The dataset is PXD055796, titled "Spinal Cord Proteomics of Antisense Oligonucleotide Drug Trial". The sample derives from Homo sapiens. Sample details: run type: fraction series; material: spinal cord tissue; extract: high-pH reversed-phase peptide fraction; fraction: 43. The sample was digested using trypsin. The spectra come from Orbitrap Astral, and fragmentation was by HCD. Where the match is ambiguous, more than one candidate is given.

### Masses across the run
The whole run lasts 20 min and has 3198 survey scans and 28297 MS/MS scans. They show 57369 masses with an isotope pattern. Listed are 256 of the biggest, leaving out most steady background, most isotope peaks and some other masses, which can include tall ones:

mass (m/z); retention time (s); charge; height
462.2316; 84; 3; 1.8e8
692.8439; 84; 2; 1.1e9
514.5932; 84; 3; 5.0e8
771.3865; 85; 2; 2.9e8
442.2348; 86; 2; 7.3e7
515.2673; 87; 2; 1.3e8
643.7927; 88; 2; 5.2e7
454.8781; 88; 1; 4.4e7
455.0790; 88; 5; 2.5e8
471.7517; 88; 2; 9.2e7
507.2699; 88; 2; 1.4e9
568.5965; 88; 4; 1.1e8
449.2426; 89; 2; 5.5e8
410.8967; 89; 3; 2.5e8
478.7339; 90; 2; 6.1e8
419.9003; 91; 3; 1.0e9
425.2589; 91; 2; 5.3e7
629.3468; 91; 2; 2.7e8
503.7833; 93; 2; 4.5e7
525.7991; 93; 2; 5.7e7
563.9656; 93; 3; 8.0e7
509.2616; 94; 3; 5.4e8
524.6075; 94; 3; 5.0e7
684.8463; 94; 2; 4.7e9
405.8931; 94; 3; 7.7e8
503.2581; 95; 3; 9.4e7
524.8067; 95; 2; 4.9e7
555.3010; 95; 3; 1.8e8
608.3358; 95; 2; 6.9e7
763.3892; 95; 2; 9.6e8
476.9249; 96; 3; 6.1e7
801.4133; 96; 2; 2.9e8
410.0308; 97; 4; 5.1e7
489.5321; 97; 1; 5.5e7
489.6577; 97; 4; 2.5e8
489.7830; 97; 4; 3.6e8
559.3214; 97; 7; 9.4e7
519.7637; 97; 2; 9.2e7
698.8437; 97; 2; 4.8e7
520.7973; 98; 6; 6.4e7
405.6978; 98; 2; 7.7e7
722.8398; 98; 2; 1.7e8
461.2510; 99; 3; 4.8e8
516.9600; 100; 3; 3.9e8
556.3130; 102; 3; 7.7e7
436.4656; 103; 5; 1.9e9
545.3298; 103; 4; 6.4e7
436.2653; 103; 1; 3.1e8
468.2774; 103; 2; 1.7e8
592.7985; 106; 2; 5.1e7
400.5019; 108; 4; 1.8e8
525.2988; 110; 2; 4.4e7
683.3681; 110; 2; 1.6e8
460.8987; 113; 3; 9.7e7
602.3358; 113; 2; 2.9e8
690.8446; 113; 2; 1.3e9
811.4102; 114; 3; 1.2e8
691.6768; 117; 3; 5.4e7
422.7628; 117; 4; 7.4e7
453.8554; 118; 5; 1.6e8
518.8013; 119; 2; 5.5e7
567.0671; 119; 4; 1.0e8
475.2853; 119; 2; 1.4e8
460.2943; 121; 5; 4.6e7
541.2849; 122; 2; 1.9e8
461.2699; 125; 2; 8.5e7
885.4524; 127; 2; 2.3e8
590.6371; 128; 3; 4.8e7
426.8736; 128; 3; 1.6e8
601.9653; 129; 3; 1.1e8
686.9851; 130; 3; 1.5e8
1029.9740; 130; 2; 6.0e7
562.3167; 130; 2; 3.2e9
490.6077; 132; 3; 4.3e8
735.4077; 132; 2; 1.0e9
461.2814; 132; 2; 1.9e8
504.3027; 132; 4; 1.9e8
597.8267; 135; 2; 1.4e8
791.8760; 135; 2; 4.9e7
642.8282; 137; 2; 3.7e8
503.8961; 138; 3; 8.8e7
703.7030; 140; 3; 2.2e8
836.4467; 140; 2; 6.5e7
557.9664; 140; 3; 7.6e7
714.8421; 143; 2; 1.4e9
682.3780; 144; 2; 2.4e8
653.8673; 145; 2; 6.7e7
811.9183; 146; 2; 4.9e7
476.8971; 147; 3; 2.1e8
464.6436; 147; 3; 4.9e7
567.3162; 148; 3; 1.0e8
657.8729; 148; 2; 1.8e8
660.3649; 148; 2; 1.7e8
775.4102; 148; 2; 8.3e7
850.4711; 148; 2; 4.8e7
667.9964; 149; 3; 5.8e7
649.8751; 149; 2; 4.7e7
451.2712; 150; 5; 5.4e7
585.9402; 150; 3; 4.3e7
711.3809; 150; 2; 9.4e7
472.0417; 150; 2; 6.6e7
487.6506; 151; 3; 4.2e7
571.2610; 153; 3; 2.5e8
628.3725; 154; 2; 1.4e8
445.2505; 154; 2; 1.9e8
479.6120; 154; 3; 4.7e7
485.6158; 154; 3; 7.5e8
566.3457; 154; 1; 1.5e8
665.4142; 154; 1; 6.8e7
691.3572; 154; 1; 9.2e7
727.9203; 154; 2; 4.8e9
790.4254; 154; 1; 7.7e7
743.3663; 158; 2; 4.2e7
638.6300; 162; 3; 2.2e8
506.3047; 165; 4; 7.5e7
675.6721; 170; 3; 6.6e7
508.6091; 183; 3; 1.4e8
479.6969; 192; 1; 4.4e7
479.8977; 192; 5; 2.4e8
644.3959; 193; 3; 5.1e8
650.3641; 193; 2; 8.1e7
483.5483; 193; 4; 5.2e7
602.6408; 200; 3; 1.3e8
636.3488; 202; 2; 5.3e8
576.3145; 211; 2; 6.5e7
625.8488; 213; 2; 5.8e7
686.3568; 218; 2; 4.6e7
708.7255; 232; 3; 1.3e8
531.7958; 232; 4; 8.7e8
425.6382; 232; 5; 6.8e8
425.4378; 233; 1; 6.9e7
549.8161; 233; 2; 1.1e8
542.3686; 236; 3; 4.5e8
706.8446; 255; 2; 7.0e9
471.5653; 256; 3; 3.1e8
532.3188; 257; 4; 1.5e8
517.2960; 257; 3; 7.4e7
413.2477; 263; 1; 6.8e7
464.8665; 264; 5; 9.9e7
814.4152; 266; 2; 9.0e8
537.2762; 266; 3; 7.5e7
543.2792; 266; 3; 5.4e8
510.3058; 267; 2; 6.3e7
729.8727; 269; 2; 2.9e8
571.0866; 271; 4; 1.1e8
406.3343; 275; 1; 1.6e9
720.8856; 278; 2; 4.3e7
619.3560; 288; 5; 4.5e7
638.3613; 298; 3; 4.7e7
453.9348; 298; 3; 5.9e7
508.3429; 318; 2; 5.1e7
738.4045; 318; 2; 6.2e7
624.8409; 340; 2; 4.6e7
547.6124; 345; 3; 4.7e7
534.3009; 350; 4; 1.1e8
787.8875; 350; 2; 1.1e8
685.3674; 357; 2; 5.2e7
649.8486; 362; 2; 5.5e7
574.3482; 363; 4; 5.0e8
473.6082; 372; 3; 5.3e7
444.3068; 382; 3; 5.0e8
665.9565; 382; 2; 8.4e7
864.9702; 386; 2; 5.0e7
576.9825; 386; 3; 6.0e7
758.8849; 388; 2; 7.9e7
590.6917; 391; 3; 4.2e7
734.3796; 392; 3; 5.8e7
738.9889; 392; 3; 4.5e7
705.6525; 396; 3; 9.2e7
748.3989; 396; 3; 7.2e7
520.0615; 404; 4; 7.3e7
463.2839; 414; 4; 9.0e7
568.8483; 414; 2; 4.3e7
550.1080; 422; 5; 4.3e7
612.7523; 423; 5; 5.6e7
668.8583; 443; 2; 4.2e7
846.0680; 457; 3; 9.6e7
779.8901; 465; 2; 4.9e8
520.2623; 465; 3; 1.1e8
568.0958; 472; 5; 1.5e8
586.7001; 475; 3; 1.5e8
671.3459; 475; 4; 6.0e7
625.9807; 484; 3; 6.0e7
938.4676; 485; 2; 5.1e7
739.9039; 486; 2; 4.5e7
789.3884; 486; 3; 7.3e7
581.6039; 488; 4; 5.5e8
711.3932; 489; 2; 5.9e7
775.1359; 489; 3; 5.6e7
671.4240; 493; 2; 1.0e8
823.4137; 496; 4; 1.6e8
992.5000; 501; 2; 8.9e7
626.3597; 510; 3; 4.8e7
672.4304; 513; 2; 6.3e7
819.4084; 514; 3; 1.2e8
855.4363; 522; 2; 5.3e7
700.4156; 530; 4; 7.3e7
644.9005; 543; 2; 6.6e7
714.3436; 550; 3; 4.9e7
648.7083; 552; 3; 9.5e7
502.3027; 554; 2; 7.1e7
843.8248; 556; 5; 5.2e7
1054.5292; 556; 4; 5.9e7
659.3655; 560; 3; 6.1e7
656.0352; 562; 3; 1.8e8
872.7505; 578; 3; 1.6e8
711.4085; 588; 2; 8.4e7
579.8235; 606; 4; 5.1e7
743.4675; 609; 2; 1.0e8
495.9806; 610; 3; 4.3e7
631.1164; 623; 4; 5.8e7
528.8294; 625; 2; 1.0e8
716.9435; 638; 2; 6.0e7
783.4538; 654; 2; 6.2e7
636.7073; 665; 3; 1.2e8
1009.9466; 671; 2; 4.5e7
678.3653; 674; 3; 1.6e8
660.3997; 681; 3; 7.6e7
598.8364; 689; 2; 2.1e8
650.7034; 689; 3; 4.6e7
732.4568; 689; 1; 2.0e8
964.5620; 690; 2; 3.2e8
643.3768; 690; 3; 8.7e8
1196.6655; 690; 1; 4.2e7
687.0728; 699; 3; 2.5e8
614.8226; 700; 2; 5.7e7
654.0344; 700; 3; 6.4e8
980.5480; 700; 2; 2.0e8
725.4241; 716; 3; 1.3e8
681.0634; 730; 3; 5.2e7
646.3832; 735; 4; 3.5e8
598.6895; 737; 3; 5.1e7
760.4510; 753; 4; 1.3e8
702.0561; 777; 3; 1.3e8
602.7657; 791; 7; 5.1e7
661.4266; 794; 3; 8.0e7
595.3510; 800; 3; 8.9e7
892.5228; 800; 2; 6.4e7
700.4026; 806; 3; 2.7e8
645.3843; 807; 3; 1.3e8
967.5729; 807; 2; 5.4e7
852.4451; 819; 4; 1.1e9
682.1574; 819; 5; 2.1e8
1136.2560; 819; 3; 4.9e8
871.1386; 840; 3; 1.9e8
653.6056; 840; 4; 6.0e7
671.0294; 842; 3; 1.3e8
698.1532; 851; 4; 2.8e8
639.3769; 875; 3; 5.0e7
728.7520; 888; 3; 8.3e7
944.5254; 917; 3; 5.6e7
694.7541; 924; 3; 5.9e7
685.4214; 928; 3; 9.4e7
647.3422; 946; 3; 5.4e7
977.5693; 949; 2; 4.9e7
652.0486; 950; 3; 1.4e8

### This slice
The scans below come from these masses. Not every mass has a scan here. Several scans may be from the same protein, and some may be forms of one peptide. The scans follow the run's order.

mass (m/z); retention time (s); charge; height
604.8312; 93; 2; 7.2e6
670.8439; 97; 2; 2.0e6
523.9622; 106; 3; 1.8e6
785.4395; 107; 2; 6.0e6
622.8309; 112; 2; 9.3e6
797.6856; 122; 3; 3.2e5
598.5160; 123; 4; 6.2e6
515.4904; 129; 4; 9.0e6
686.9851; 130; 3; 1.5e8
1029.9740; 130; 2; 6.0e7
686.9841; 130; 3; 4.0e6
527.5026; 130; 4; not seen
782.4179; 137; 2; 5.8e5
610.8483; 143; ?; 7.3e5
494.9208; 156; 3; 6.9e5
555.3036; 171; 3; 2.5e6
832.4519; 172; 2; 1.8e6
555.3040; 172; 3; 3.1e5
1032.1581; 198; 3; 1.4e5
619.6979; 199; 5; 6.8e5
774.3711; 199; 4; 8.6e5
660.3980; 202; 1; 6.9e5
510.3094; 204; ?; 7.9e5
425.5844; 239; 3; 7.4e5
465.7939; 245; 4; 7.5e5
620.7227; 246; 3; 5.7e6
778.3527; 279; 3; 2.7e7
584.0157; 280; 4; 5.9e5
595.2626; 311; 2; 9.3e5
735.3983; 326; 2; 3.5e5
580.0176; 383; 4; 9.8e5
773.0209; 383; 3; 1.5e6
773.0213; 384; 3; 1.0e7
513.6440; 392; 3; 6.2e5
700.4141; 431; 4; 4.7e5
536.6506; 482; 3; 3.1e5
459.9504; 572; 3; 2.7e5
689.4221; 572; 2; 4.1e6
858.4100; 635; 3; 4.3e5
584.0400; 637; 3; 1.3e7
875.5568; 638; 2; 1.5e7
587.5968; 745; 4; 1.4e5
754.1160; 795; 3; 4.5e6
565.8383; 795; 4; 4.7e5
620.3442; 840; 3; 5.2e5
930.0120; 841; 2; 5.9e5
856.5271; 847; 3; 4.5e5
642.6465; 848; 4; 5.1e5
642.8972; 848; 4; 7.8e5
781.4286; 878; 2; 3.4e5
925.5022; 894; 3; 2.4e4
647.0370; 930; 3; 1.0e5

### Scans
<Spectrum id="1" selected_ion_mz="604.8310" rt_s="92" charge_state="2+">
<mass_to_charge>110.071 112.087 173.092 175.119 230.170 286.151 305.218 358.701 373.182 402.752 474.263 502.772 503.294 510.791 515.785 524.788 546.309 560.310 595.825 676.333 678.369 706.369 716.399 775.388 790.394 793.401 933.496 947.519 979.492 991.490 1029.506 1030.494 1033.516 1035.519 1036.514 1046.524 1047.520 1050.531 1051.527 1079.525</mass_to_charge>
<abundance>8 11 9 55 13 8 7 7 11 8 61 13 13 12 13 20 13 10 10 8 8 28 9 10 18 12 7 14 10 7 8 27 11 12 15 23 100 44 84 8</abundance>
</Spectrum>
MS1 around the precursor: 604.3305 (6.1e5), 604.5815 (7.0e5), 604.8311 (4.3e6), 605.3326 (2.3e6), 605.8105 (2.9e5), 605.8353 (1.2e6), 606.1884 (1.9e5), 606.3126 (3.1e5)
Fragment annotation:
112.087 immonium R-NH3
175.119 y1
373.182 y3-NH3
503.294 y4
595.825 precursor-H2O^2
678.369 a4
706.369 b4
933.496 b6
Best hit: [+304.2071]-NGETINTR
Est. probability: 98%
Not ruled out: none found
Source protein: Cullin-1 (CUL1, Q13616)

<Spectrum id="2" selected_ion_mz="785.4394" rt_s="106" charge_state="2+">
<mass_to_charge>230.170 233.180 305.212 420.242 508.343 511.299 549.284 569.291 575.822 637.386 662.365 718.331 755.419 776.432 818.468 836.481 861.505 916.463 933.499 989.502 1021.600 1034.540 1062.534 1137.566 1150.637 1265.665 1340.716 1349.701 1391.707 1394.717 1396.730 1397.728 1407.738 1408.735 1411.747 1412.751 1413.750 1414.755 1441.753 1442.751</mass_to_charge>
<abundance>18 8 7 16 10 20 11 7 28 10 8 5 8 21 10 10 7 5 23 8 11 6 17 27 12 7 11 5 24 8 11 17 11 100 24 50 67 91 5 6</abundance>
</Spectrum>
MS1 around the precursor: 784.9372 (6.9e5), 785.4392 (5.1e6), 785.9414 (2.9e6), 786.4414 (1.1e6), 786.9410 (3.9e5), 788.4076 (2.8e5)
Fragment annotation:
305.212 cleaved tag
420.242 b1
508.343 y2
511.299 y6^2
549.284 b2
575.822 y7^2
637.386 y3
662.365 b3
776.432 precursor-H2O^2
818.468 b4
916.463 b5-NH3
933.499 b5
1021.600 y6
1034.540 a6
1062.534 b6
1150.637 y7
Best hit: [+304.2071]-DELRDEGK[+304.2071]
Est. probability: 99%
Not ruled out: none found
Source protein: Albumin (ALB, P02768)

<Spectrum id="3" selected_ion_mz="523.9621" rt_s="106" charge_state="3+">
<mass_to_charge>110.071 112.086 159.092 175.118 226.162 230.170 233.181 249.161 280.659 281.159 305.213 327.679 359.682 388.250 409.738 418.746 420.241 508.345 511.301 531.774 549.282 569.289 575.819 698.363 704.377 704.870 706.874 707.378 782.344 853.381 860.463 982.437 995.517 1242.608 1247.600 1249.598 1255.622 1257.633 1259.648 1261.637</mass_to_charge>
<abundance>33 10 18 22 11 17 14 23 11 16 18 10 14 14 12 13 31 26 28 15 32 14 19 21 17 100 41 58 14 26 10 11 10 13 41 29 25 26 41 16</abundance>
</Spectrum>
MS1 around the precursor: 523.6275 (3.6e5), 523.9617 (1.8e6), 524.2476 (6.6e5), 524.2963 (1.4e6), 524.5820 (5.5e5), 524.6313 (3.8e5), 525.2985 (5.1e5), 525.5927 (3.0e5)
The same neutral mass as scan 2, at another charge and at about the same time. Shared peaks include scan 2's b1, b2, y2, y6^2 and y7^2.
Fragment annotation:
112.086 immonium R-NH3
226.162 y1^2
305.213 cleaved tag
409.738 b4^2
420.241 b1
508.345 y2
511.301 y6^2
531.774 b6^2
549.282 b2
575.819 y7^2
Best hit: [+304.2071]-DELRDEGK[+304.2071]
Est. probability: 98%
Not ruled out: none found
Source protein: Albumin (ALB, P02768)

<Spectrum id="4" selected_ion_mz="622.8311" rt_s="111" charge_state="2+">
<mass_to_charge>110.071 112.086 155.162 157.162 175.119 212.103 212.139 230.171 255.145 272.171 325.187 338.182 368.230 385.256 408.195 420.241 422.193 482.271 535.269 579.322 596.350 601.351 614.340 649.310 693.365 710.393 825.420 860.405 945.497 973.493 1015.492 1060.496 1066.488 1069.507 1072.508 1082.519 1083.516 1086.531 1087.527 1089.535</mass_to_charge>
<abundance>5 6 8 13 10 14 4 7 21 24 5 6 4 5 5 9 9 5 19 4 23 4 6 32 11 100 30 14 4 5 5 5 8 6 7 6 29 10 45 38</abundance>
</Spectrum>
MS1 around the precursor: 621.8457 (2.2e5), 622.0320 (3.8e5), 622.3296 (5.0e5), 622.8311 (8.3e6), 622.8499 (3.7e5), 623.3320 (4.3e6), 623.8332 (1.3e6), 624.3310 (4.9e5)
Fragment annotation:
112.086 immonium R-NH3
175.119 y1
212.103 int(NP)
255.145 y2-NH3
272.171 y2
325.187 int(PNL)
368.230 y3-NH3
385.256 y3
420.241 b1
482.271 y4-NH3
535.269 b2
579.322 y5-NH3
596.350 y5
649.310 b3
693.365 y6-NH3
710.393 y6
825.420 y7
860.405 b5
945.497 a6
973.493 b6
Best hit: [+304.2071]-DDNPNLPR
Est. probability: 99%
Not ruled out: none found
Source protein: Albumin (ALB, P02768)

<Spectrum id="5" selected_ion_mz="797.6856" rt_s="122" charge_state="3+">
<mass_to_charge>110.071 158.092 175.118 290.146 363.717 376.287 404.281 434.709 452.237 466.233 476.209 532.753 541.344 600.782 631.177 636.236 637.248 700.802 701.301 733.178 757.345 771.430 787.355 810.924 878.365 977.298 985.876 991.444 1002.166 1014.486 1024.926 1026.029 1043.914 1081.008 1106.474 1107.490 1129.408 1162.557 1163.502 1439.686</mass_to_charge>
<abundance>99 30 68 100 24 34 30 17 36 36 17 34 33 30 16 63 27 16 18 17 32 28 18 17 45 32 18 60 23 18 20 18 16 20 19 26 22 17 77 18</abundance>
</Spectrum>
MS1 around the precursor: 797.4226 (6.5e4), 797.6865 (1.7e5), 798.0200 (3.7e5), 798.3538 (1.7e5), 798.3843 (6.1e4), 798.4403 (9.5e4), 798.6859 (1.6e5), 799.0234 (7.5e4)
Fragment annotation:
110.071 immonium H
158.092 y1-NH3
175.118 y1
290.146 y2
376.287 a1
404.281 b1
466.233 b5^2
476.209 y4
541.344 b2
636.236 y5
700.802 b9^2
701.301 b9^2+i
757.345 b10^2
771.430 b4
878.365 y7
985.876 y16-NH3^2
991.444 y8
1106.474 y9
1163.502 y10
Best hit: [+304.2071]-VHTEC[+57.0215]C[+57.0215]HGDLLEC[+57.0215]ADDR
Est. probability: 99%
Not ruled out: none found
Source protein: Albumin (ALB, P02768)

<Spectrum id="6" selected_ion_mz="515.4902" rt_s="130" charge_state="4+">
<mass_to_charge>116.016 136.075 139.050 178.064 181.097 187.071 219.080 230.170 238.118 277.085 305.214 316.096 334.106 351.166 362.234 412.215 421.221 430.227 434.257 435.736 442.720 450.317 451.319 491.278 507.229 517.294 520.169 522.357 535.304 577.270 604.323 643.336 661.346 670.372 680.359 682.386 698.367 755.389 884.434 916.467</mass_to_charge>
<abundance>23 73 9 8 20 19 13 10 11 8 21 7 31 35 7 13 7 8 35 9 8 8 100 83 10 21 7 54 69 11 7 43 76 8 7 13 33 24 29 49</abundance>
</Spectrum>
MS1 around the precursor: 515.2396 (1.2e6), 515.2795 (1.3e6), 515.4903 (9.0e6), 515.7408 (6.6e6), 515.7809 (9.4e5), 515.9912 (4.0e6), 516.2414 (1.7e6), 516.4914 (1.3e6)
Fragment annotation:
136.075 immonium Y
187.071 int(GE)
219.080 int(M[+15.9949]A)
277.085 int(EM[+15.9949])
305.214 cleaved tag
316.096 int(GEM[+15.9949]-H2O)
334.106 int(GEM[+15.9949])
434.257 b1
451.319 y1
517.294 b2-H2O
522.357 y2
535.304 b2
670.372 a3
680.359 b3-H2O
682.386 y3
698.367 b3
755.389 b4
884.434 b5
Best hit: [+304.2071]-ETYGEM[+15.9949]ADC[+57.0215]C[+57.0215]AK[+304.2071]
Est. probability: 99%
Not ruled out: none found
Source protein: Albumin (ALB, P02768)

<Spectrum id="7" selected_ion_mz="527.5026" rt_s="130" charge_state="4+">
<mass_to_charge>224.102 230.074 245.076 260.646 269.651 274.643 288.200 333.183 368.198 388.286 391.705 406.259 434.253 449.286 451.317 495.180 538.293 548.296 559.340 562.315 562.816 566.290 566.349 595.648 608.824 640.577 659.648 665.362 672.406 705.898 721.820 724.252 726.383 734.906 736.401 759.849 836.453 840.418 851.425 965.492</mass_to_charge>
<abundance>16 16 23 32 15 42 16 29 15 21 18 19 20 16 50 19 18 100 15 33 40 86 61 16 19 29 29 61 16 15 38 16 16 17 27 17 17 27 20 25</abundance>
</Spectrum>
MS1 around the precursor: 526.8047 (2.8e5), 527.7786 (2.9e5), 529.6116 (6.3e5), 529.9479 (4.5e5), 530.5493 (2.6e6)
Fragment annotation:
406.259 b1
451.317 y1
538.293 a2
566.290 b2
566.349 y2
665.362 b3
721.820 y10^2
726.383 y3
736.401 b4
840.418 y4
851.425 b5
Best hit: [+304.2071]-TC[+57.0215]VADESAENC[+57.0215]DK[+304.2071]
Est. probability: 99%
Not ruled out: none found
Source protein: Albumin (ALB, P02768)

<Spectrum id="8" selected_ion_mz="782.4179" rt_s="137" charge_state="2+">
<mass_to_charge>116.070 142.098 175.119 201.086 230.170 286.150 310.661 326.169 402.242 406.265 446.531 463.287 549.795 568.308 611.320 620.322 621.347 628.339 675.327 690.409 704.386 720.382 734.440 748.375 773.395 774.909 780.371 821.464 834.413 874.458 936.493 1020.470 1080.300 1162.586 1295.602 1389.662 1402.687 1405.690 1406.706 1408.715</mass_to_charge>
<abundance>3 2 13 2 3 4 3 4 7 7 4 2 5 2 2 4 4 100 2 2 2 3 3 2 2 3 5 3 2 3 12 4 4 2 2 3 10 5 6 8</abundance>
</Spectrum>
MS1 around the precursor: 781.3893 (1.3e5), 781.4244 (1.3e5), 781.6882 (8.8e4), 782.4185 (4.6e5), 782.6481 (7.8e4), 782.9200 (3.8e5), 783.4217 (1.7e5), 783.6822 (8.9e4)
Fragment annotation:
175.119 y1
286.150 y2-NH3
326.169 int(PEV)
402.242 y3
406.265 b1
463.287 b2
611.320 y5-NH3
621.347 b4
628.339 y5
734.440 b5
821.464 b6
936.493 b7
1162.586 b9
Best hit: [+304.2071]-TGGTLSDPEVQR
Est. probability: 99%
Not ruled out: none found
Source protein: DENN domain-containing protein 1A (DENND1A, Q8TEH3)

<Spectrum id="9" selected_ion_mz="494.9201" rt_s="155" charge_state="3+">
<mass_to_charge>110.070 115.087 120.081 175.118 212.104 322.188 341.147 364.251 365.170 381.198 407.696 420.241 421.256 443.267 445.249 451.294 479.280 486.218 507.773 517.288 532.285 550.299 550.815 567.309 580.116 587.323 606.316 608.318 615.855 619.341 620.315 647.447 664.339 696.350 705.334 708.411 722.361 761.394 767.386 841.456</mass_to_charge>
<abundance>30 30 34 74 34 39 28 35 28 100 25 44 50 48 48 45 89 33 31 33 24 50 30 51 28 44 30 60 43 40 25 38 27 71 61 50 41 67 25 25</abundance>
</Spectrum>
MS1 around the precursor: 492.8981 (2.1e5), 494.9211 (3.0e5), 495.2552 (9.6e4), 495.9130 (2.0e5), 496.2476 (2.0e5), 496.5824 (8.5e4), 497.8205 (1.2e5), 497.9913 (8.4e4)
Fragment annotation:
120.081 immonium F
175.118 y1
212.104 int(NP)
322.188 y2
341.147 int(ENP)
364.251 a1
381.198 y6^2
421.256 y3
479.280 b2
532.285 y4-H2O
550.299 y4
608.318 b3
664.339 y5
705.334 b4-NH3
722.361 b4
761.394 y6
Best hit: [+304.2071]-SSENPNEVFR
Est. probability: 99%
Not ruled out: none found
Source protein: Ubiquitin carboxyl-terminal hydrolase 5 (USP5, P45974)

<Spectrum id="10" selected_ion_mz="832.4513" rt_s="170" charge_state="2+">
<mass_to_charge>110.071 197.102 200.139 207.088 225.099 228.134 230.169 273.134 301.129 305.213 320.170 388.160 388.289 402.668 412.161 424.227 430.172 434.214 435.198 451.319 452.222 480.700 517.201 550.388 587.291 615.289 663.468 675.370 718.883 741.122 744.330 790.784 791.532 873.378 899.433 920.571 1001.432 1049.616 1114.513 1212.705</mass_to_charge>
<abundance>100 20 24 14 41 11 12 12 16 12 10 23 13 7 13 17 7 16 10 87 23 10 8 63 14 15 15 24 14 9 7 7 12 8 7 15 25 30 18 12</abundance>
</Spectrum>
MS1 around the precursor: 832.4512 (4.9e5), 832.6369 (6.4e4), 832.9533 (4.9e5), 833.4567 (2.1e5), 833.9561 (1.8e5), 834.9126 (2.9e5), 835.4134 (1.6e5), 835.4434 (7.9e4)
Fragment annotation:
110.071 immonium H
197.102 int(SH-CO)
200.139 a2
207.088 int(SH-H2O)
225.099 int(SH)
228.134 b2
273.134 int(HY-CO)
301.129 int(HY)
305.213 cleaved tag
388.160 int(SHY)
412.161 int(HYE-H2O)
424.227 a4
430.172 int(HYE)
434.214 b4-H2O
435.198 b4-NH3
451.319 y1
452.222 b4
517.201 int(SHYE)
550.388 y2
587.291 a5
615.289 b5
663.468 y3
675.370 y8^2
718.883 y9^2
744.330 b6
791.532 y4
873.378 b7
920.571 y5
1001.432 b8
1049.616 y6
1114.513 b9
Best hit: NISHYEEQLVK[+304.2071]
Est. probability: 99%
Not ruled out: none found
Source protein: cAMP-dependent protein kinase type II-alpha regulatory subunit (PRKAR2A, P13861)

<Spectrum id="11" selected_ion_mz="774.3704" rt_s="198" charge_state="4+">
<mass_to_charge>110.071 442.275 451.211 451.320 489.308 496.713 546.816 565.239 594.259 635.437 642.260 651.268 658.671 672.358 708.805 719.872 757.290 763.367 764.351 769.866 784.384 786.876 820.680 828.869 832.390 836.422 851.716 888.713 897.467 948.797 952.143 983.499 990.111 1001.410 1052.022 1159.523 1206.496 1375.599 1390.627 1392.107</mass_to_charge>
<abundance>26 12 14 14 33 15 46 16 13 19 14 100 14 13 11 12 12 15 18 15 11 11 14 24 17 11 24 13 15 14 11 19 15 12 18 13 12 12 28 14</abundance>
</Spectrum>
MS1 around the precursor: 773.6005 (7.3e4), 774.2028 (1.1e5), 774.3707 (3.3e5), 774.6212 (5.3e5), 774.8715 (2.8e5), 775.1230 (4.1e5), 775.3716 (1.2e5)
Fragment annotation:
110.071 immonium H
442.275 b1
451.320 y1
489.308 y6^2
496.713 b5^2
546.816 y7^2
565.239 b6^2
635.437 y3
642.260 b8-H2O^2
651.268 b8^2
672.358 b3
719.872 y10^2
764.351 b10^2
769.866 precursor-H2O^4
784.384 y11^2
820.680 b18^3
828.869 b11^2
832.390 b4
897.467 y13^2
983.499 y15^2
1052.022 y16^2
Best hit: [+304.2071]-HTEC[+57.0215]C[+57.0215]HGDLLEC[+57.0215]ADDRADLAK[+304.2071]
Est. probability: 99%
Not ruled out: none found
Source protein: Albumin (ALB, P02768)

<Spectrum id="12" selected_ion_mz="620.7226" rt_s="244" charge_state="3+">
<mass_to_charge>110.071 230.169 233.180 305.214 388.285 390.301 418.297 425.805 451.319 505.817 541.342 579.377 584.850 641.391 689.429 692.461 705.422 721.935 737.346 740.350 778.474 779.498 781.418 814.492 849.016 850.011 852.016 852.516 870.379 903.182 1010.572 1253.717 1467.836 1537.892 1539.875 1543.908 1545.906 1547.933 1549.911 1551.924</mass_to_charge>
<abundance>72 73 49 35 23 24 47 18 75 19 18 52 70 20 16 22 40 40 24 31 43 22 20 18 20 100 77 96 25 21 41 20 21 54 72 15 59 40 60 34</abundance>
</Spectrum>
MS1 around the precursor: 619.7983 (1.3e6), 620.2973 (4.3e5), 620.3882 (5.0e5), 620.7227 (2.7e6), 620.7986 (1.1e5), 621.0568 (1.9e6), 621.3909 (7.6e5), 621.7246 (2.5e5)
Fragment annotation:
305.214 cleaved tag
390.301 a1
418.297 b1
425.805 b2^2
451.319 y1
505.817 b3^2
541.342 b4^2
579.377 y2
584.850 b5^2
641.391 b6^2
692.461 y3
705.422 b7^2
721.935 y7^2
779.498 y4
1010.572 y6
Best hit: [+304.2071]-LK[+304.2071]C[+57.0215]ASLQK[+304.2071]
Est. probability: 99%
Not ruled out: none found
Source protein: Albumin (ALB, P02768)

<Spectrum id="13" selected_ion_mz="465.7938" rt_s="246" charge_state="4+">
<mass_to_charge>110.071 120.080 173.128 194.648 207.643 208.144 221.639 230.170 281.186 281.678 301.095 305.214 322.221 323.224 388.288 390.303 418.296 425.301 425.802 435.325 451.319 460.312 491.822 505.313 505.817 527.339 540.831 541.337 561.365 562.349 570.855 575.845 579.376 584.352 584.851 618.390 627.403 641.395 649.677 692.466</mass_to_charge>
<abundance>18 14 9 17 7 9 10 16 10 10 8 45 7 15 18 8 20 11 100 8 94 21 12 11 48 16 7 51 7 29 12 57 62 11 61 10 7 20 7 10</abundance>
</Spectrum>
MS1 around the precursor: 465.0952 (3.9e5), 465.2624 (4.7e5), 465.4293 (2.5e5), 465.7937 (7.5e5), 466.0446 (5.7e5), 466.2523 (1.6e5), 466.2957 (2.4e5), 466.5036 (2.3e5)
Same neutral mass as scan 12, at another charge and at about the same time. Recurring here: scan 12's b2^2, b3^2, b4^2, b5^2, b6^2, y1, y2 and y3.
Fragment annotation:
281.678 y2-NH3^2
305.214 cleaved tag
390.303 a1
418.296 b1
425.802 b2^2
451.319 y1
505.817 b3^2
541.337 b4^2
561.365 y2-H2O
562.349 y2-NH3
575.845 b5-H2O^2
579.376 y2
584.851 b5^2
641.395 b6^2
692.466 y3
Best hit: [+304.2071]-LK[+304.2071]C[+57.0215]ASLQK[+304.2071]
Est. probability: 99%
Not ruled out: none found
Source protein: Albumin (ALB, P02768)

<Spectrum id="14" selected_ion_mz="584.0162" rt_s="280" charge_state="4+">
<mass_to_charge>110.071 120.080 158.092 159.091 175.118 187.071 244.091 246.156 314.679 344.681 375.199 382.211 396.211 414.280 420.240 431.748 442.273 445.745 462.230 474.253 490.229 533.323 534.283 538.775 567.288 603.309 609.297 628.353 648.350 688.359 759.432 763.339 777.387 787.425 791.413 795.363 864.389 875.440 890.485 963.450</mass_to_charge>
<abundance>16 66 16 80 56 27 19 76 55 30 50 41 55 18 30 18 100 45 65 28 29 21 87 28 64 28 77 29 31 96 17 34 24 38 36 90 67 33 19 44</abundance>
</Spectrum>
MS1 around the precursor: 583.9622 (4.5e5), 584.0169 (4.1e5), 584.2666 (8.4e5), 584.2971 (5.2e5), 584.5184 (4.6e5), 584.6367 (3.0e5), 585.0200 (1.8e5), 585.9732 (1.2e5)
Fragment annotation:
110.071 immonium H
120.080 immonium F
158.092 y1-NH3
159.091 immonium W
175.118 y1
187.071 int(GE)
244.091 int(GEG)
246.156 y2
314.679 b2^2
375.199 y3
396.211 b3^2
414.280 a1
442.273 b1
445.745 b4^2
462.230 y4
474.253 b5^2
538.775 b6^2
567.288 b7^2
609.297 y5
628.353 b2
791.413 b3
795.363 y7
890.485 b4
Best hit: [+304.2071]-HWYVGEGM[+15.9949]EEGEFSEAR
Est. probability: 99%
Not ruled out: none found
Source protein: Tubulin alpha-1A chain (TUBA1A, Q71U36) (or a close relative)

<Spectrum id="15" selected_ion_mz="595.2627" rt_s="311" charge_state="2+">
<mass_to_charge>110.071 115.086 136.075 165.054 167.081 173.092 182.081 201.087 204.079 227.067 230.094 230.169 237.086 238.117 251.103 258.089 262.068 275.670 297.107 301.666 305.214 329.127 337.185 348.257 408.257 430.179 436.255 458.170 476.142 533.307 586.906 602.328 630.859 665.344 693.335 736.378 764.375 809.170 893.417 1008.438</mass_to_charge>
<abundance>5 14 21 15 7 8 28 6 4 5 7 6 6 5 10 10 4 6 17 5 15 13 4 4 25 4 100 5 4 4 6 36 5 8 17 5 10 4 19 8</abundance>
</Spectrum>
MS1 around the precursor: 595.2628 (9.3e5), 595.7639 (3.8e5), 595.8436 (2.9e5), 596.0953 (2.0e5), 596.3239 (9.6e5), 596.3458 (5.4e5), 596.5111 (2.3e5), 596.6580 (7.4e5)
Fragment annotation:
136.075 immonium Y
173.092 int(AE-CO)
182.081 y1
201.087 int(AE)
230.094 int(PC[+57.0215]-CO)
258.089 int(PC[+57.0215])
297.107 y2
305.214 cleaved tag
329.127 int(PC[+57.0215]A)
408.257 a1
436.255 b1
458.170 int(PC[+57.0215]AE)
476.142 int(C[+57.0215]AED)
533.307 b2
665.344 a3
693.335 b3
736.378 a4
764.375 b4
893.417 b5
1008.438 b6
Best hit: [+304.2071]-MPC[+57.0215]AEDY
Est. probability: 99%
Not ruled out: none found
Source protein: Albumin (ALB, P02768)

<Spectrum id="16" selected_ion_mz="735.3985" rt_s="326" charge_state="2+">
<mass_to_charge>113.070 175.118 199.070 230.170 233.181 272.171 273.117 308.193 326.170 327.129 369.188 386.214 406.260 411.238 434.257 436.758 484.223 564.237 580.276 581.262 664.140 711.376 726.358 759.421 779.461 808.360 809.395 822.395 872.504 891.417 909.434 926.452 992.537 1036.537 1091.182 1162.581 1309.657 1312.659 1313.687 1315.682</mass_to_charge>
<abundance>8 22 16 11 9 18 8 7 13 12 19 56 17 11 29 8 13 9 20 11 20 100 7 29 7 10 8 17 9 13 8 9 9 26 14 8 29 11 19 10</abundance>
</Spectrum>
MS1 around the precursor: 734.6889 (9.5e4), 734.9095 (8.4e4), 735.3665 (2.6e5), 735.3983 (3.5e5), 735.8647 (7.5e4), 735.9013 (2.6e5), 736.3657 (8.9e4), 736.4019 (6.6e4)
Fragment annotation:
175.118 y1
272.171 y2
326.170 int(PLD)
327.129 int(PDN)
369.188 y3-NH3
386.214 y3
406.260 a1
434.257 b1
580.276 y5-H2O
581.262 y5-NH3
711.376 y6
759.421 b4
872.504 b5
1036.537 y9
Best hit: [+304.2071]-EPLDLPDNPR
Est. probability: 99%
Not ruled out: none found
Source protein: Charged multivesicular body protein 7 (CHMP7, Q8WUX9)

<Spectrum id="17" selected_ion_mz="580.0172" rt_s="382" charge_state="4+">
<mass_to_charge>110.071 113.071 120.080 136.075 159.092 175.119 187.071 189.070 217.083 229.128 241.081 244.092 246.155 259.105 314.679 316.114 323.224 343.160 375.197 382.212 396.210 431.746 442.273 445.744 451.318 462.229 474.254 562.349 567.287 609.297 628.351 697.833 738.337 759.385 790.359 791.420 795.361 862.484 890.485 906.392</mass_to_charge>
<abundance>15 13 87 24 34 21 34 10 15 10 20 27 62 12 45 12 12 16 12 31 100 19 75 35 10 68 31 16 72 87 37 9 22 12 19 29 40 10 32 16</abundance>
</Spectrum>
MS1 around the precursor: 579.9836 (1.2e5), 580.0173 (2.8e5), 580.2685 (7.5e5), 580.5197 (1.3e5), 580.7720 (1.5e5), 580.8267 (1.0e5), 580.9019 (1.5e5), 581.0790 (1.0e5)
Against scan 14, the neutral mass is about 16.00 Da lighter. The peaks in common include scan 14's b5^2, b7^2, y1, y2, y3, y4, y5 and y7.
Fragment annotation:
110.071 immonium H
120.080 immonium F
136.075 immonium Y
159.092 immonium W
175.119 y1
187.071 int(GE)
189.070 int(GM)
229.128 y2-NH3
244.092 int(GEG)
246.155 y2
314.679 b2^2
316.114 int(EEG)
343.160 int(VGEG)
375.197 y3
396.210 b3^2
442.273 b1
445.744 b4^2
462.229 y4
474.254 b5^2
567.287 b7^2
609.297 y5
628.351 b2
738.337 y6
790.359 b11^2
791.420 b3
795.361 y7
862.484 a4
890.485 b4
906.392 y8-H2O
Best hit: [+304.2071]-HWYVGEGMEEGEFSEAR
Est. probability: 99%
Not ruled out: none found
Source protein: Tubulin alpha-1A chain (TUBA1A, Q71U36) (or a close relative)

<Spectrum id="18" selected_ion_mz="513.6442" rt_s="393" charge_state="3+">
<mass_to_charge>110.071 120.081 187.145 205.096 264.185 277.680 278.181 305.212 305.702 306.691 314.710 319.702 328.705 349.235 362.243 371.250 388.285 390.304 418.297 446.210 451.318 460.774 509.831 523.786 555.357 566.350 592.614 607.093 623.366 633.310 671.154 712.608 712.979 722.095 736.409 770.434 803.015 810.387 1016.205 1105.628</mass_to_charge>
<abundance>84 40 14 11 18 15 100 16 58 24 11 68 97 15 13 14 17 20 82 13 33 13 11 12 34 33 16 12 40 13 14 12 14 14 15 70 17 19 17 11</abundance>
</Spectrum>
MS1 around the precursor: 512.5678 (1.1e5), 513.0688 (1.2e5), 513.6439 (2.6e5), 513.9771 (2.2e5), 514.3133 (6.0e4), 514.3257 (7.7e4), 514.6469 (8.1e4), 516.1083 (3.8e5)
Fragment annotation:
110.071 immonium H
120.081 immonium F
205.096 int(FG)
278.181 b2^2
305.212 cleaved tag
319.702 b3-H2O^2
328.705 b3^2
390.304 a1
418.297 b1
451.318 y1
555.357 b2
566.350 y2
623.366 y3
770.434 y4
Best hit: [+304.2071]-LHTLFGDK[+304.2071]
Est. probability: 99%
Not ruled out: none found
Source protein: Albumin (ALB, P02768)

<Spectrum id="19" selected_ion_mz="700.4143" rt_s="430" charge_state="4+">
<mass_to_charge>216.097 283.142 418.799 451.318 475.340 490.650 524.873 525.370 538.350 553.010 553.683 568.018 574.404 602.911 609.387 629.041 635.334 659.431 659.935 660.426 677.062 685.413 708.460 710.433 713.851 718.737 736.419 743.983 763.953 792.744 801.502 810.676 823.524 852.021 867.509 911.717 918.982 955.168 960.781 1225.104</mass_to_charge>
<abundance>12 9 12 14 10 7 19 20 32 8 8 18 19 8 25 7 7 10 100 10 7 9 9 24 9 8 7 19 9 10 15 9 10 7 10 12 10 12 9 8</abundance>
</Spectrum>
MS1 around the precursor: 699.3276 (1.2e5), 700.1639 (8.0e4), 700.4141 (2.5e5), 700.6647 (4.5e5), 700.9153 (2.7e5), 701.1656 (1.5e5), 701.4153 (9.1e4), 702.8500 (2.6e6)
Fragment annotation: no assignments
Best hit: no reliable match

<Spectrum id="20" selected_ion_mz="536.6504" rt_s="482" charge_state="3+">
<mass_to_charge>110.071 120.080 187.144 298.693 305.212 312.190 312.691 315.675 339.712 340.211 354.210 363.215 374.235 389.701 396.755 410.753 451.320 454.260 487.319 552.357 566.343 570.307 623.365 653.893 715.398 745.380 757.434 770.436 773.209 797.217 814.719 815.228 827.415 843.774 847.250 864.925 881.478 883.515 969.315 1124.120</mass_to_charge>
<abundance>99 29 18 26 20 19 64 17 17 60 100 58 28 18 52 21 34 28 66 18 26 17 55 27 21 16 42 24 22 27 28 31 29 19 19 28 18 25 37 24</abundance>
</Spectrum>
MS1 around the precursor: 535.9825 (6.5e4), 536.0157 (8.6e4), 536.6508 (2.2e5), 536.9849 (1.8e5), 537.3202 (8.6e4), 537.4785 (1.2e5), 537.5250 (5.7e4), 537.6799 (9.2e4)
Against scan 18, this peptide measures about 69.02 Da heavier. Shared peaks include scan 18's y1, y2, y3 and y4. Shifted by that mass, divided by the ion's charge: that scan's b1 to 487.319 (b2 here), b2^2 to 312.691 (b3^2 here), b3^2 to 363.215 (b4^2 here).
Fragment annotation:
110.071 immonium H
120.080 immonium F
305.212 cleaved tag
312.190 y3^2
312.691 b3^2
354.210 b4-H2O^2
363.215 b4^2
374.235 b1
410.753 b5-H2O^2
451.320 y1
487.319 b2
566.343 y2
570.307 b8-H2O^2
623.365 y3
770.436 y4
883.515 y5
Best hit: [+304.2071]-S[-18.0106]LHTLFGDK[+304.2071]
Est. probability: 90%
Not ruled out: none found
Source protein: Albumin (ALB, P02768)

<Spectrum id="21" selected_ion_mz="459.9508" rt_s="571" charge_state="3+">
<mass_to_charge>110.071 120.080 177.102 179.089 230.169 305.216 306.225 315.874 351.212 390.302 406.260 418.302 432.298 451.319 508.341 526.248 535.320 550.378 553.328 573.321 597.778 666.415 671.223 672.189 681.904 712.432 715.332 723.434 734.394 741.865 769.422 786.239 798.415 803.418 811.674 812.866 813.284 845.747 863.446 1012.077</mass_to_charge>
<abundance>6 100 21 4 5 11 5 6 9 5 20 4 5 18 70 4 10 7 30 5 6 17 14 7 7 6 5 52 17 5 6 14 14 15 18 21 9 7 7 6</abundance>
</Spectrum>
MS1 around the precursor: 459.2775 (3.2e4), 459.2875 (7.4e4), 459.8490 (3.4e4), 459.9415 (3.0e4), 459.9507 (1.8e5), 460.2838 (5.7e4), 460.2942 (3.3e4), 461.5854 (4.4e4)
Fragment annotation:
120.080 immonium F
305.216 cleaved tag
406.260 b1
451.319 y1
508.341 y2
535.320 b2-H2O
553.328 b2
666.415 b3
712.432 y4
723.434 b4
Best hit: [+304.2071]-TFLGFGK[+304.2071]
Est. probability: 99%
Not ruled out: none found
Source protein: Ubiquitin carboxyl-terminal hydrolase 5 (USP5, P45974)

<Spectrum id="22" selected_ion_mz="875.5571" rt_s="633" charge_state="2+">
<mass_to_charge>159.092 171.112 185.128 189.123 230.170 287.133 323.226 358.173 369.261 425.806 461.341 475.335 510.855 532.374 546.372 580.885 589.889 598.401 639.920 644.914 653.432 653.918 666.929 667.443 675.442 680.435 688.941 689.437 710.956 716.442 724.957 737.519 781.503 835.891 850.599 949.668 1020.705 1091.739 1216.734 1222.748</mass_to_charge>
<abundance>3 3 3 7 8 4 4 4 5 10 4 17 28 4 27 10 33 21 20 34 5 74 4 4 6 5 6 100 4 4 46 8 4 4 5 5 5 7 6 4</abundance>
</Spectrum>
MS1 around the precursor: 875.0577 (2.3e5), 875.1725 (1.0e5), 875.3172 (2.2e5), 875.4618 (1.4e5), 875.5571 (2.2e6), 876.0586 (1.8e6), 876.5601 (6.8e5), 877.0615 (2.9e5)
Fragment annotation:
171.112 y2-H2O
185.128 int(AL)
189.123 y2
287.133 int(ASQ)
358.173 int(AASQ)
580.885 b6-H2O^2
589.889 b6^2
644.914 b7-H2O^2
653.918 b7^2
680.435 b8-H2O^2
689.437 b8^2
716.442 b9-NH3^2
724.957 b9^2
737.519 b1
781.503 b10^2
850.599 b2
949.668 b3
1020.705 b4
1091.739 b5
Best hit: [+304.2071]-K[+304.2071]LVAASQAALGL
Est. probability: 99%
Not ruled out: none found
Source protein: Albumin (ALB, P02768)

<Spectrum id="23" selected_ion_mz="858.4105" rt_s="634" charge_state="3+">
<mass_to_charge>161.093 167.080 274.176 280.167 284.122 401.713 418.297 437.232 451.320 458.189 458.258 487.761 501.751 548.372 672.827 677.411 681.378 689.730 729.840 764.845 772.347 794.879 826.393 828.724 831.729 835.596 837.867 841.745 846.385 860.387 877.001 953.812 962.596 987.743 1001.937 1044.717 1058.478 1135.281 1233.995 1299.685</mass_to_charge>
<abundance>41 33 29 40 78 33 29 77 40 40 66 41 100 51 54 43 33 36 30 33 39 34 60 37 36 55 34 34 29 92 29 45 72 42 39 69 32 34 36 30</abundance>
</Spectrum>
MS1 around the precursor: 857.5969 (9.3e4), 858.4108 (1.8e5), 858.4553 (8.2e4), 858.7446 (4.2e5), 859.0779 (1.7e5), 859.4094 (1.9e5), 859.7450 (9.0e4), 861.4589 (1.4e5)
Fragment annotation:
161.093 y2
274.176 y3
284.122 int(PAD)
401.713 b4^2
437.232 b5^2
458.189 int(VEND)
458.258 y5
501.751 b6^2
672.827 b9^2
794.879 b11^2
860.387 b12^2
1001.937 b15^2
1058.478 b16^2
Best hit: [+304.2071]-SHC[+57.0215]IAEVENDEMPADLPSLAA
Est. probability: 99%
Not ruled out: none found
Source protein: Albumin (ALB, P02768)

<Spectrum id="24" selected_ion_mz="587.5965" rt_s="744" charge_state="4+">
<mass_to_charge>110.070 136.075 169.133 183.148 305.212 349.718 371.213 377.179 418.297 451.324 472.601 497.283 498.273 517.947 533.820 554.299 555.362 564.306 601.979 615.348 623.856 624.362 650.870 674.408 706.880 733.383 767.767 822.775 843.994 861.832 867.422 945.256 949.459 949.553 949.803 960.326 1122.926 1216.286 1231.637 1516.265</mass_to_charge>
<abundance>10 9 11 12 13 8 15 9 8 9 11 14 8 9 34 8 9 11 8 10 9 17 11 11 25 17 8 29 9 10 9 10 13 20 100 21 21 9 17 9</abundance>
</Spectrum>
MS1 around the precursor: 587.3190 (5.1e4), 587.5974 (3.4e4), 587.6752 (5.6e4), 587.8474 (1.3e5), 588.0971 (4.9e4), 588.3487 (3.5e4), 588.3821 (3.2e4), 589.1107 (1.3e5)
Fragment annotation:
110.070 immonium H
136.075 immonium Y
305.212 cleaved tag
418.297 b1
451.324 y1
533.820 b7^2
555.362 b2
615.348 b8^2
650.870 b9^2
Best hit: [+304.2071]-IHFPLAT[-18.0106]YAPVISAEK[+304.2071]
Est. probability: 30%
Not ruled out: none found
Source protein: Tubulin alpha-1A chain (TUBA1A, Q71U36) (or a close relative), if the peptide is right

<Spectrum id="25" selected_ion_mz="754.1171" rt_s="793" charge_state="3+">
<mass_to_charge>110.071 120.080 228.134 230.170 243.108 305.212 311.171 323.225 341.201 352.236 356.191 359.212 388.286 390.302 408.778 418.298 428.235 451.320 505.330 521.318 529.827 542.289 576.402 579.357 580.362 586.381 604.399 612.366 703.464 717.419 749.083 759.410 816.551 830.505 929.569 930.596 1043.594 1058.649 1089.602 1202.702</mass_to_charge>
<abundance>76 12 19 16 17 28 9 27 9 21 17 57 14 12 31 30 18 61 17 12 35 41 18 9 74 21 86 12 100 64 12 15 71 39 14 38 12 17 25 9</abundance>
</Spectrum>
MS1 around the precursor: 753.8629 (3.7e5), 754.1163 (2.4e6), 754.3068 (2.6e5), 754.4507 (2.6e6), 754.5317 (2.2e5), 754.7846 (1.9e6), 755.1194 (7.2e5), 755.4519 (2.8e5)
Fragment annotation:
110.071 immonium H
228.134 int(LN)
243.108 int(NQ)
305.212 cleaved tag
356.191 int(LNQ)
359.212 y3^2
390.302 a1
418.298 b1
451.320 y1
505.330 b2
576.402 a3
580.362 y2
586.381 b3-H2O
604.399 b3
703.464 b4
717.419 y3
816.551 b5
830.505 y4
929.569 y5
930.596 b6
1058.649 b7
1089.602 y6
1202.702 y7
Best hit: [+304.2071]-LSVVLNQLC[+57.0215]VLHEK[+304.2071]
Est. probability: 99%
Not ruled out: none found
Source protein: Albumin (ALB, P02768)

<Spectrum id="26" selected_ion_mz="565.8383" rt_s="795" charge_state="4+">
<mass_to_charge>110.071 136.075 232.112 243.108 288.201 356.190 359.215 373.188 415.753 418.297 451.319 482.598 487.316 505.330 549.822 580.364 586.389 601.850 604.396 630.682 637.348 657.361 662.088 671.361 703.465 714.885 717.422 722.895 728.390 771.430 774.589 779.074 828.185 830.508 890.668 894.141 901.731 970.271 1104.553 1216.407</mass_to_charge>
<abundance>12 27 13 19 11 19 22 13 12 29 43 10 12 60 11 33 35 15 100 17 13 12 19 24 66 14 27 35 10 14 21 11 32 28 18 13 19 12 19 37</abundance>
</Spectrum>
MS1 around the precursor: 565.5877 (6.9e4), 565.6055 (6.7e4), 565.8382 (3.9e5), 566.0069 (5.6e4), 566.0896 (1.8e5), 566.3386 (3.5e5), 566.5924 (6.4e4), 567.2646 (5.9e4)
Same neutral mass as scan 25, at another charge and at about the same time. The peaks in common include that scan's b2, b3, b4, y1, y2, y3, y3^2 and y4.
Fragment annotation:
110.071 immonium H
243.108 int(NQ)
356.190 int(LNQ)
359.215 y3^2
373.188 int(LC[+57.0215]V)
415.753 y4^2
418.297 b1
451.319 y1
487.316 b2-H2O
505.330 b2
580.364 y2
586.389 b3-H2O
601.850 y7^2
604.396 b3
657.361 y8-NH3^2
703.465 b4
717.422 y3
722.895 y9^2
830.508 y4
Best hit: [+304.2071]-LSVVLNQLC[+57.0215]VLHEK[+304.2071]
Est. probability: 99%
Not ruled out: none found
Source protein: Albumin (ALB, P02768)

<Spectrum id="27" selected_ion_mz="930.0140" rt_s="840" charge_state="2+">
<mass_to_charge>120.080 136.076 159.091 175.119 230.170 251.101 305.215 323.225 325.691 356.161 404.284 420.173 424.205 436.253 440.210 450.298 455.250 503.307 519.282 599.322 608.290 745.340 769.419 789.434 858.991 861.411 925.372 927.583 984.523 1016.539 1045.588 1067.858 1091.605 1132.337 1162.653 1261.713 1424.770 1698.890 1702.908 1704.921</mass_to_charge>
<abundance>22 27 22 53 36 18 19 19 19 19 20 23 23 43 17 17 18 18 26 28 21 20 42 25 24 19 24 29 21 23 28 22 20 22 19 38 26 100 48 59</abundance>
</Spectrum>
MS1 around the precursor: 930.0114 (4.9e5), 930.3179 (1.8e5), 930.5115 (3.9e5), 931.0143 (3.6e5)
Fragment annotation:
136.076 immonium Y
159.091 immonium W
175.119 y1
305.215 cleaved tag
436.253 b1
599.322 b2
769.419 b4
Best hit: [+304.2071]-MYVAVWTPYGVLR
Est. probability: 90%
Not ruled out: none found
Source protein: Coagulation factor XIII A chain (F13A1, P00488)

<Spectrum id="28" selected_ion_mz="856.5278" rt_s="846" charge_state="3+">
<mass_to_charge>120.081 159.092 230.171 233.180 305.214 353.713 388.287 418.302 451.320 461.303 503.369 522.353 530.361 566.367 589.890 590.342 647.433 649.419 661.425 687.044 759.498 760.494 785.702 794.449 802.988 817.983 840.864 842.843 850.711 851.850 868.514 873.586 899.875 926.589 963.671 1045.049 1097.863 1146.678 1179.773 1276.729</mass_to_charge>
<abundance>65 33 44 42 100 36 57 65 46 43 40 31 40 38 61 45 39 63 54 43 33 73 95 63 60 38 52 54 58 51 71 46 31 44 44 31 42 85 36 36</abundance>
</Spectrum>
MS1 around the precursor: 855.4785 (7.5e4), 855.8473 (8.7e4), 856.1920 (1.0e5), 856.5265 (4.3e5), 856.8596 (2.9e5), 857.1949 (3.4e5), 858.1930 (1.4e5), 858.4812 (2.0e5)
Fragment annotation:
305.214 cleaved tag
418.302 b1
451.320 y1
589.890 y5^2
649.419 y3
759.498 b4
1276.729 b9
Best hit: [+304.2071]-LLEVLSGEMLPK[+304.2071]PTK[+304.2071]
Est. probability: 90%
Not ruled out: none found
Source protein: Spectrin beta chain, erythrocytic (SPTB, P11277)

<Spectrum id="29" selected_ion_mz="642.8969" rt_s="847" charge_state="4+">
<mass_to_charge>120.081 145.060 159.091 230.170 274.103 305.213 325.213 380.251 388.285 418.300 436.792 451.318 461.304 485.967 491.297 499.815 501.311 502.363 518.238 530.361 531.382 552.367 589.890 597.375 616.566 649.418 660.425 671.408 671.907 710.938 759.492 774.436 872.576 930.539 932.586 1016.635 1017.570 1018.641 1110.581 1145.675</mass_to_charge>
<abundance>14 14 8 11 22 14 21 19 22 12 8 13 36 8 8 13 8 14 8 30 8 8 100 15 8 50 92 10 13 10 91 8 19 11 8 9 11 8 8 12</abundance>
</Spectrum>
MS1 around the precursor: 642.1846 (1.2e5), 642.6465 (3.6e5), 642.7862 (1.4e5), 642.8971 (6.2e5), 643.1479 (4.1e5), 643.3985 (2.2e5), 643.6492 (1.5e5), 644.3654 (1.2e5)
Fragment annotation:
145.060 int(SG)
274.103 int(SGE)
305.213 cleaved tag
325.213 y3^2
418.300 b1
451.318 y1
502.363 int(PK[+304.2071]-CO)
530.361 int(PK[+304.2071])
531.382 b2
552.367 y2
589.890 y5^2
649.418 y3
660.425 b3
759.492 b4
872.576 b5
1016.635 b7
1145.675 b8
Best hit: [+304.2071]-LLEVLSGEMLPK[+304.2071]PTK[+304.2071] as its M+1 isotope
Est. probability: 99%
Not ruled out: none found
Source protein: Spectrin beta chain, erythrocytic (SPTB, P11277)

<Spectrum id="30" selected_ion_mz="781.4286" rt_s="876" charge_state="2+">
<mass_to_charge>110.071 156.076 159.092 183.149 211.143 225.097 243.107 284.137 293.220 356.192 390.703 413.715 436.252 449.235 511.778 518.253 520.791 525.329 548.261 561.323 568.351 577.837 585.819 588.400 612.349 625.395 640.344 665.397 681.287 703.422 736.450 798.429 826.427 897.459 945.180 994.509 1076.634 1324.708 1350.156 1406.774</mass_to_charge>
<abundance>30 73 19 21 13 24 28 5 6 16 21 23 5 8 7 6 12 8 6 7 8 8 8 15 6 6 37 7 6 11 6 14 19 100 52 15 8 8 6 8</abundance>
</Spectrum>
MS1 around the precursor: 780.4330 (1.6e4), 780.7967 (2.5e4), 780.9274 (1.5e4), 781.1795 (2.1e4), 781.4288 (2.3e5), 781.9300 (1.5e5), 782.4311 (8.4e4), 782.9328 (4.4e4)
Fragment annotation:
110.071 immonium H
156.076 y1
159.092 immonium W
183.149 int(PL-CO)
211.143 int(PL)
225.097 y2-H2O
243.107 y2
356.192 y3
436.252 b1
568.351 y5
612.349 a3
640.344 b3
665.397 y6
798.429 a4
826.427 b4
897.459 b5
994.509 b6
1406.774 b10
Best hit: [+304.2071]-MGFWAPLVLSH
Est. probability: 99%
Not ruled out: none found
Source protein: Charged multivesicular body protein 7 (CHMP7, Q8WUX9)

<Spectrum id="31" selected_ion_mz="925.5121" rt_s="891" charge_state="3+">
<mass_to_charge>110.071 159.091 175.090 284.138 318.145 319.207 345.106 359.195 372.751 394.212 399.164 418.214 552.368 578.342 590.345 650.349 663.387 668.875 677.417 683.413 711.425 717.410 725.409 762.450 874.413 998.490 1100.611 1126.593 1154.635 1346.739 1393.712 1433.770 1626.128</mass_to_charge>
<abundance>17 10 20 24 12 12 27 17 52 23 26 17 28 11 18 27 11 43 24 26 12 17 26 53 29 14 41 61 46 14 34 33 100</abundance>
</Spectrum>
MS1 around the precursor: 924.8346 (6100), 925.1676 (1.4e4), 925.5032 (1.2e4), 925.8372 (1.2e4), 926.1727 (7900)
Fragment annotation: no assignments
Best hit: unidentified

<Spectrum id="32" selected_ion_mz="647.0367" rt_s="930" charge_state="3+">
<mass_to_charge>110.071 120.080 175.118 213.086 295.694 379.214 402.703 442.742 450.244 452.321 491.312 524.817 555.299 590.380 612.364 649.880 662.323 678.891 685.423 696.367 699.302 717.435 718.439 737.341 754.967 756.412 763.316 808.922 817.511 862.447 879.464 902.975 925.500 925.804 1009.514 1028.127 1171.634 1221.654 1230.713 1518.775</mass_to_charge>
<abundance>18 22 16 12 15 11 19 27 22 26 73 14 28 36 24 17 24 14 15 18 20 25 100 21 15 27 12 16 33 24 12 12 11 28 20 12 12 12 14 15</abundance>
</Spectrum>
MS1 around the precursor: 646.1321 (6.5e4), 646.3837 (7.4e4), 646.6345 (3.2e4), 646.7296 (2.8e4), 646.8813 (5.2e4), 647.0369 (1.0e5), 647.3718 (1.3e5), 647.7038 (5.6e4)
Fragment annotation:
120.080 immonium F
175.118 y1
213.086 int(PD)
450.244 y3
491.312 b2
590.380 b3
662.323 y5
718.439 b4
817.511 b5
862.447 y7
1009.514 y8
1221.654 y10
Best hit: [+304.2071]-SVVQVLFSIPDFQR
Est. probability: 99%
Not ruled out: none found
Source protein: Ubiquitin carboxyl-terminal hydrolase 5 (USP5, P45974)

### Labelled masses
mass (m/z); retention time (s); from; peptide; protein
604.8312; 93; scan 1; [+304.2071]-NGETINTR; CUL1
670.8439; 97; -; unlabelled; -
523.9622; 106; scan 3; [+304.2071]-DELRDEGK[+304.2071]; ALB
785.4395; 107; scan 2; [+304.2071]-DELRDEGK[+304.2071]; ALB
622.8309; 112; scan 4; [+304.2071]-DDNPNLPR; ALB
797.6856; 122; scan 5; [+304.2071]-VHTEC[+57.0215]C[+57.0215]HGDLLEC[+57.0215]ADDR; ALB
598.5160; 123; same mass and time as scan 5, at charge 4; [+304.2071]-VHTEC[+57.0215]C[+57.0215]HGDLLEC[+57.0215]ADDR; ALB
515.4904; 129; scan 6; [+304.2071]-ETYGEM[+15.9949]ADC[+57.0215]C[+57.0215]AK[+304.2071]; ALB
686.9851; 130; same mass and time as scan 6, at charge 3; [+304.2071]-ETYGEM[+15.9949]ADC[+57.0215]C[+57.0215]AK[+304.2071]; ALB
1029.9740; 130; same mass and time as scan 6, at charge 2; [+304.2071]-ETYGEM[+15.9949]ADC[+57.0215]C[+57.0215]AK[+304.2071]; ALB
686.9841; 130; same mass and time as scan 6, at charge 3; [+304.2071]-ETYGEM[+15.9949]ADC[+57.0215]C[+57.0215]AK[+304.2071]; ALB
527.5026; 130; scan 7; [+304.2071]-TC[+57.0215]VADESAENC[+57.0215]DK[+304.2071]; ALB
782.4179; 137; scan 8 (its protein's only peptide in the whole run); [+304.2071]-TGGTLSDPEVQR; DENND1A (rests on one peptide)
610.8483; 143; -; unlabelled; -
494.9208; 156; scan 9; [+304.2071]-SSENPNEVFR; USP5
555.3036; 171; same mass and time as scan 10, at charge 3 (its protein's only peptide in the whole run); NISHYEEQLVK[+304.2071]; PRKAR2A (rests on one peptide)
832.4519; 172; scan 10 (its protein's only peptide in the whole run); NISHYEEQLVK[+304.2071]; PRKAR2A (rests on one peptide)
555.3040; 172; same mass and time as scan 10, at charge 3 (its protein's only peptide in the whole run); NISHYEEQLVK[+304.2071]; PRKAR2A (rests on one peptide)
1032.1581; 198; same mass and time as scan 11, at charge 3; [+304.2071]-HTEC[+57.0215]C[+57.0215]HGDLLEC[+57.0215]ADDRADLAK[+304.2071]; ALB
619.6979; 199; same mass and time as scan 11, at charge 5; [+304.2071]-HTEC[+57.0215]C[+57.0215]HGDLLEC[+57.0215]ADDRADLAK[+304.2071]; ALB
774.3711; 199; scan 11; [+304.2071]-HTEC[+57.0215]C[+57.0215]HGDLLEC[+57.0215]ADDRADLAK[+304.2071]; ALB
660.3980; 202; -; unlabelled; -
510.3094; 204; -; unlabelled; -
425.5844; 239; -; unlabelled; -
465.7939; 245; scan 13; [+304.2071]-LK[+304.2071]C[+57.0215]ASLQK[+304.2071]; ALB
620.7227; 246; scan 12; [+304.2071]-LK[+304.2071]C[+57.0215]ASLQK[+304.2071]; ALB
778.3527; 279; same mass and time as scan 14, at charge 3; [+304.2071]-HWYVGEGM[+15.9949]EEGEFSEAR; TUBA1A (or a close relative)
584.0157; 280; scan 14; [+304.2071]-HWYVGEGM[+15.9949]EEGEFSEAR; TUBA1A (or a close relative)
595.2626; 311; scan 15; [+304.2071]-MPC[+57.0215]AEDY; ALB
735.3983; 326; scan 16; [+304.2071]-EPLDLPDNPR; CHMP7
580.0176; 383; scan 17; [+304.2071]-HWYVGEGMEEGEFSEAR; TUBA1A (or a close relative)
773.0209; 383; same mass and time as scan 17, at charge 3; [+304.2071]-HWYVGEGMEEGEFSEAR; TUBA1A (or a close relative)
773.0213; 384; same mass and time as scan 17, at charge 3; [+304.2071]-HWYVGEGMEEGEFSEAR; TUBA1A (or a close relative)
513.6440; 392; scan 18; [+304.2071]-LHTLFGDK[+304.2071]; ALB
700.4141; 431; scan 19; unlabelled; -
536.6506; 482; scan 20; [+304.2071]-S[-18.0106]LHTLFGDK[+304.2071]; ALB
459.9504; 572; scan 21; [+304.2071]-TFLGFGK[+304.2071]; USP5
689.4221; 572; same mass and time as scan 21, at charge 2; [+304.2071]-TFLGFGK[+304.2071]; USP5
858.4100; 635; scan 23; [+304.2071]-SHC[+57.0215]IAEVENDEMPADLPSLAA; ALB
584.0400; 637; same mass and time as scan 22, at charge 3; [+304.2071]-K[+304.2071]LVAASQAALGL; ALB
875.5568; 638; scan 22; [+304.2071]-K[+304.2071]LVAASQAALGL; ALB
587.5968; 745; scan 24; [+304.2071]-IHFPLAT[-18.0106]YAPVISAEK[+304.2071] (only a guess); TUBA1A (or a close relative), if the peptide is right
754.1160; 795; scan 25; [+304.2071]-LSVVLNQLC[+57.0215]VLHEK[+304.2071]; ALB
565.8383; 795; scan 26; [+304.2071]-LSVVLNQLC[+57.0215]VLHEK[+304.2071]; ALB
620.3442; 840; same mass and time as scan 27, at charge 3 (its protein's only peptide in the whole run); [+304.2071]-MYVAVWTPYGVLR; F13A1 (rests on one peptide)
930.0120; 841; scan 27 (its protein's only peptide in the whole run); [+304.2071]-MYVAVWTPYGVLR; F13A1 (rests on one peptide)
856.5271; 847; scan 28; [+304.2071]-LLEVLSGEMLPK[+304.2071]PTK[+304.2071]; SPTB
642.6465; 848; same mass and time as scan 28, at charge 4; [+304.2071]-LLEVLSGEMLPK[+304.2071]PTK[+304.2071]; SPTB
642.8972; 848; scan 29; [+304.2071]-LLEVLSGEMLPK[+304.2071]PTK[+304.2071] as its M+1 isotope; SPTB
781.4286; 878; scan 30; [+304.2071]-MGFWAPLVLSH; CHMP7
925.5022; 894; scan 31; unlabelled; -
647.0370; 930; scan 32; [+304.2071]-SVVQVLFSIPDFQR; USP5

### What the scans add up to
- Scans 2, 3, 4, 5, 6, 7, 11, 12, 13, 15, 18, 20, 22, 23, 25 and 26: 13 peptides of Albumin (ALB, P02768). These scans cover residues 76-97, 106-117, 131-138, 207-214, 222-229, 265-286, 311-331, 470-490 and 598-609 of its 609 residues.
- Scans 9, 21 and 32: 3 peptides of Ubiquitin carboxyl-terminal hydrolase 5 (USP5, P45974). These scans cover residues 49-55, 339-352 and 453-462 of its 858 residues.
- Scans 16 and 30: 2 peptides of Charged multivesicular body protein 7 (CHMP7, Q8WUX9). These scans cover residues 53-63 and 394-403 of its 453 residues.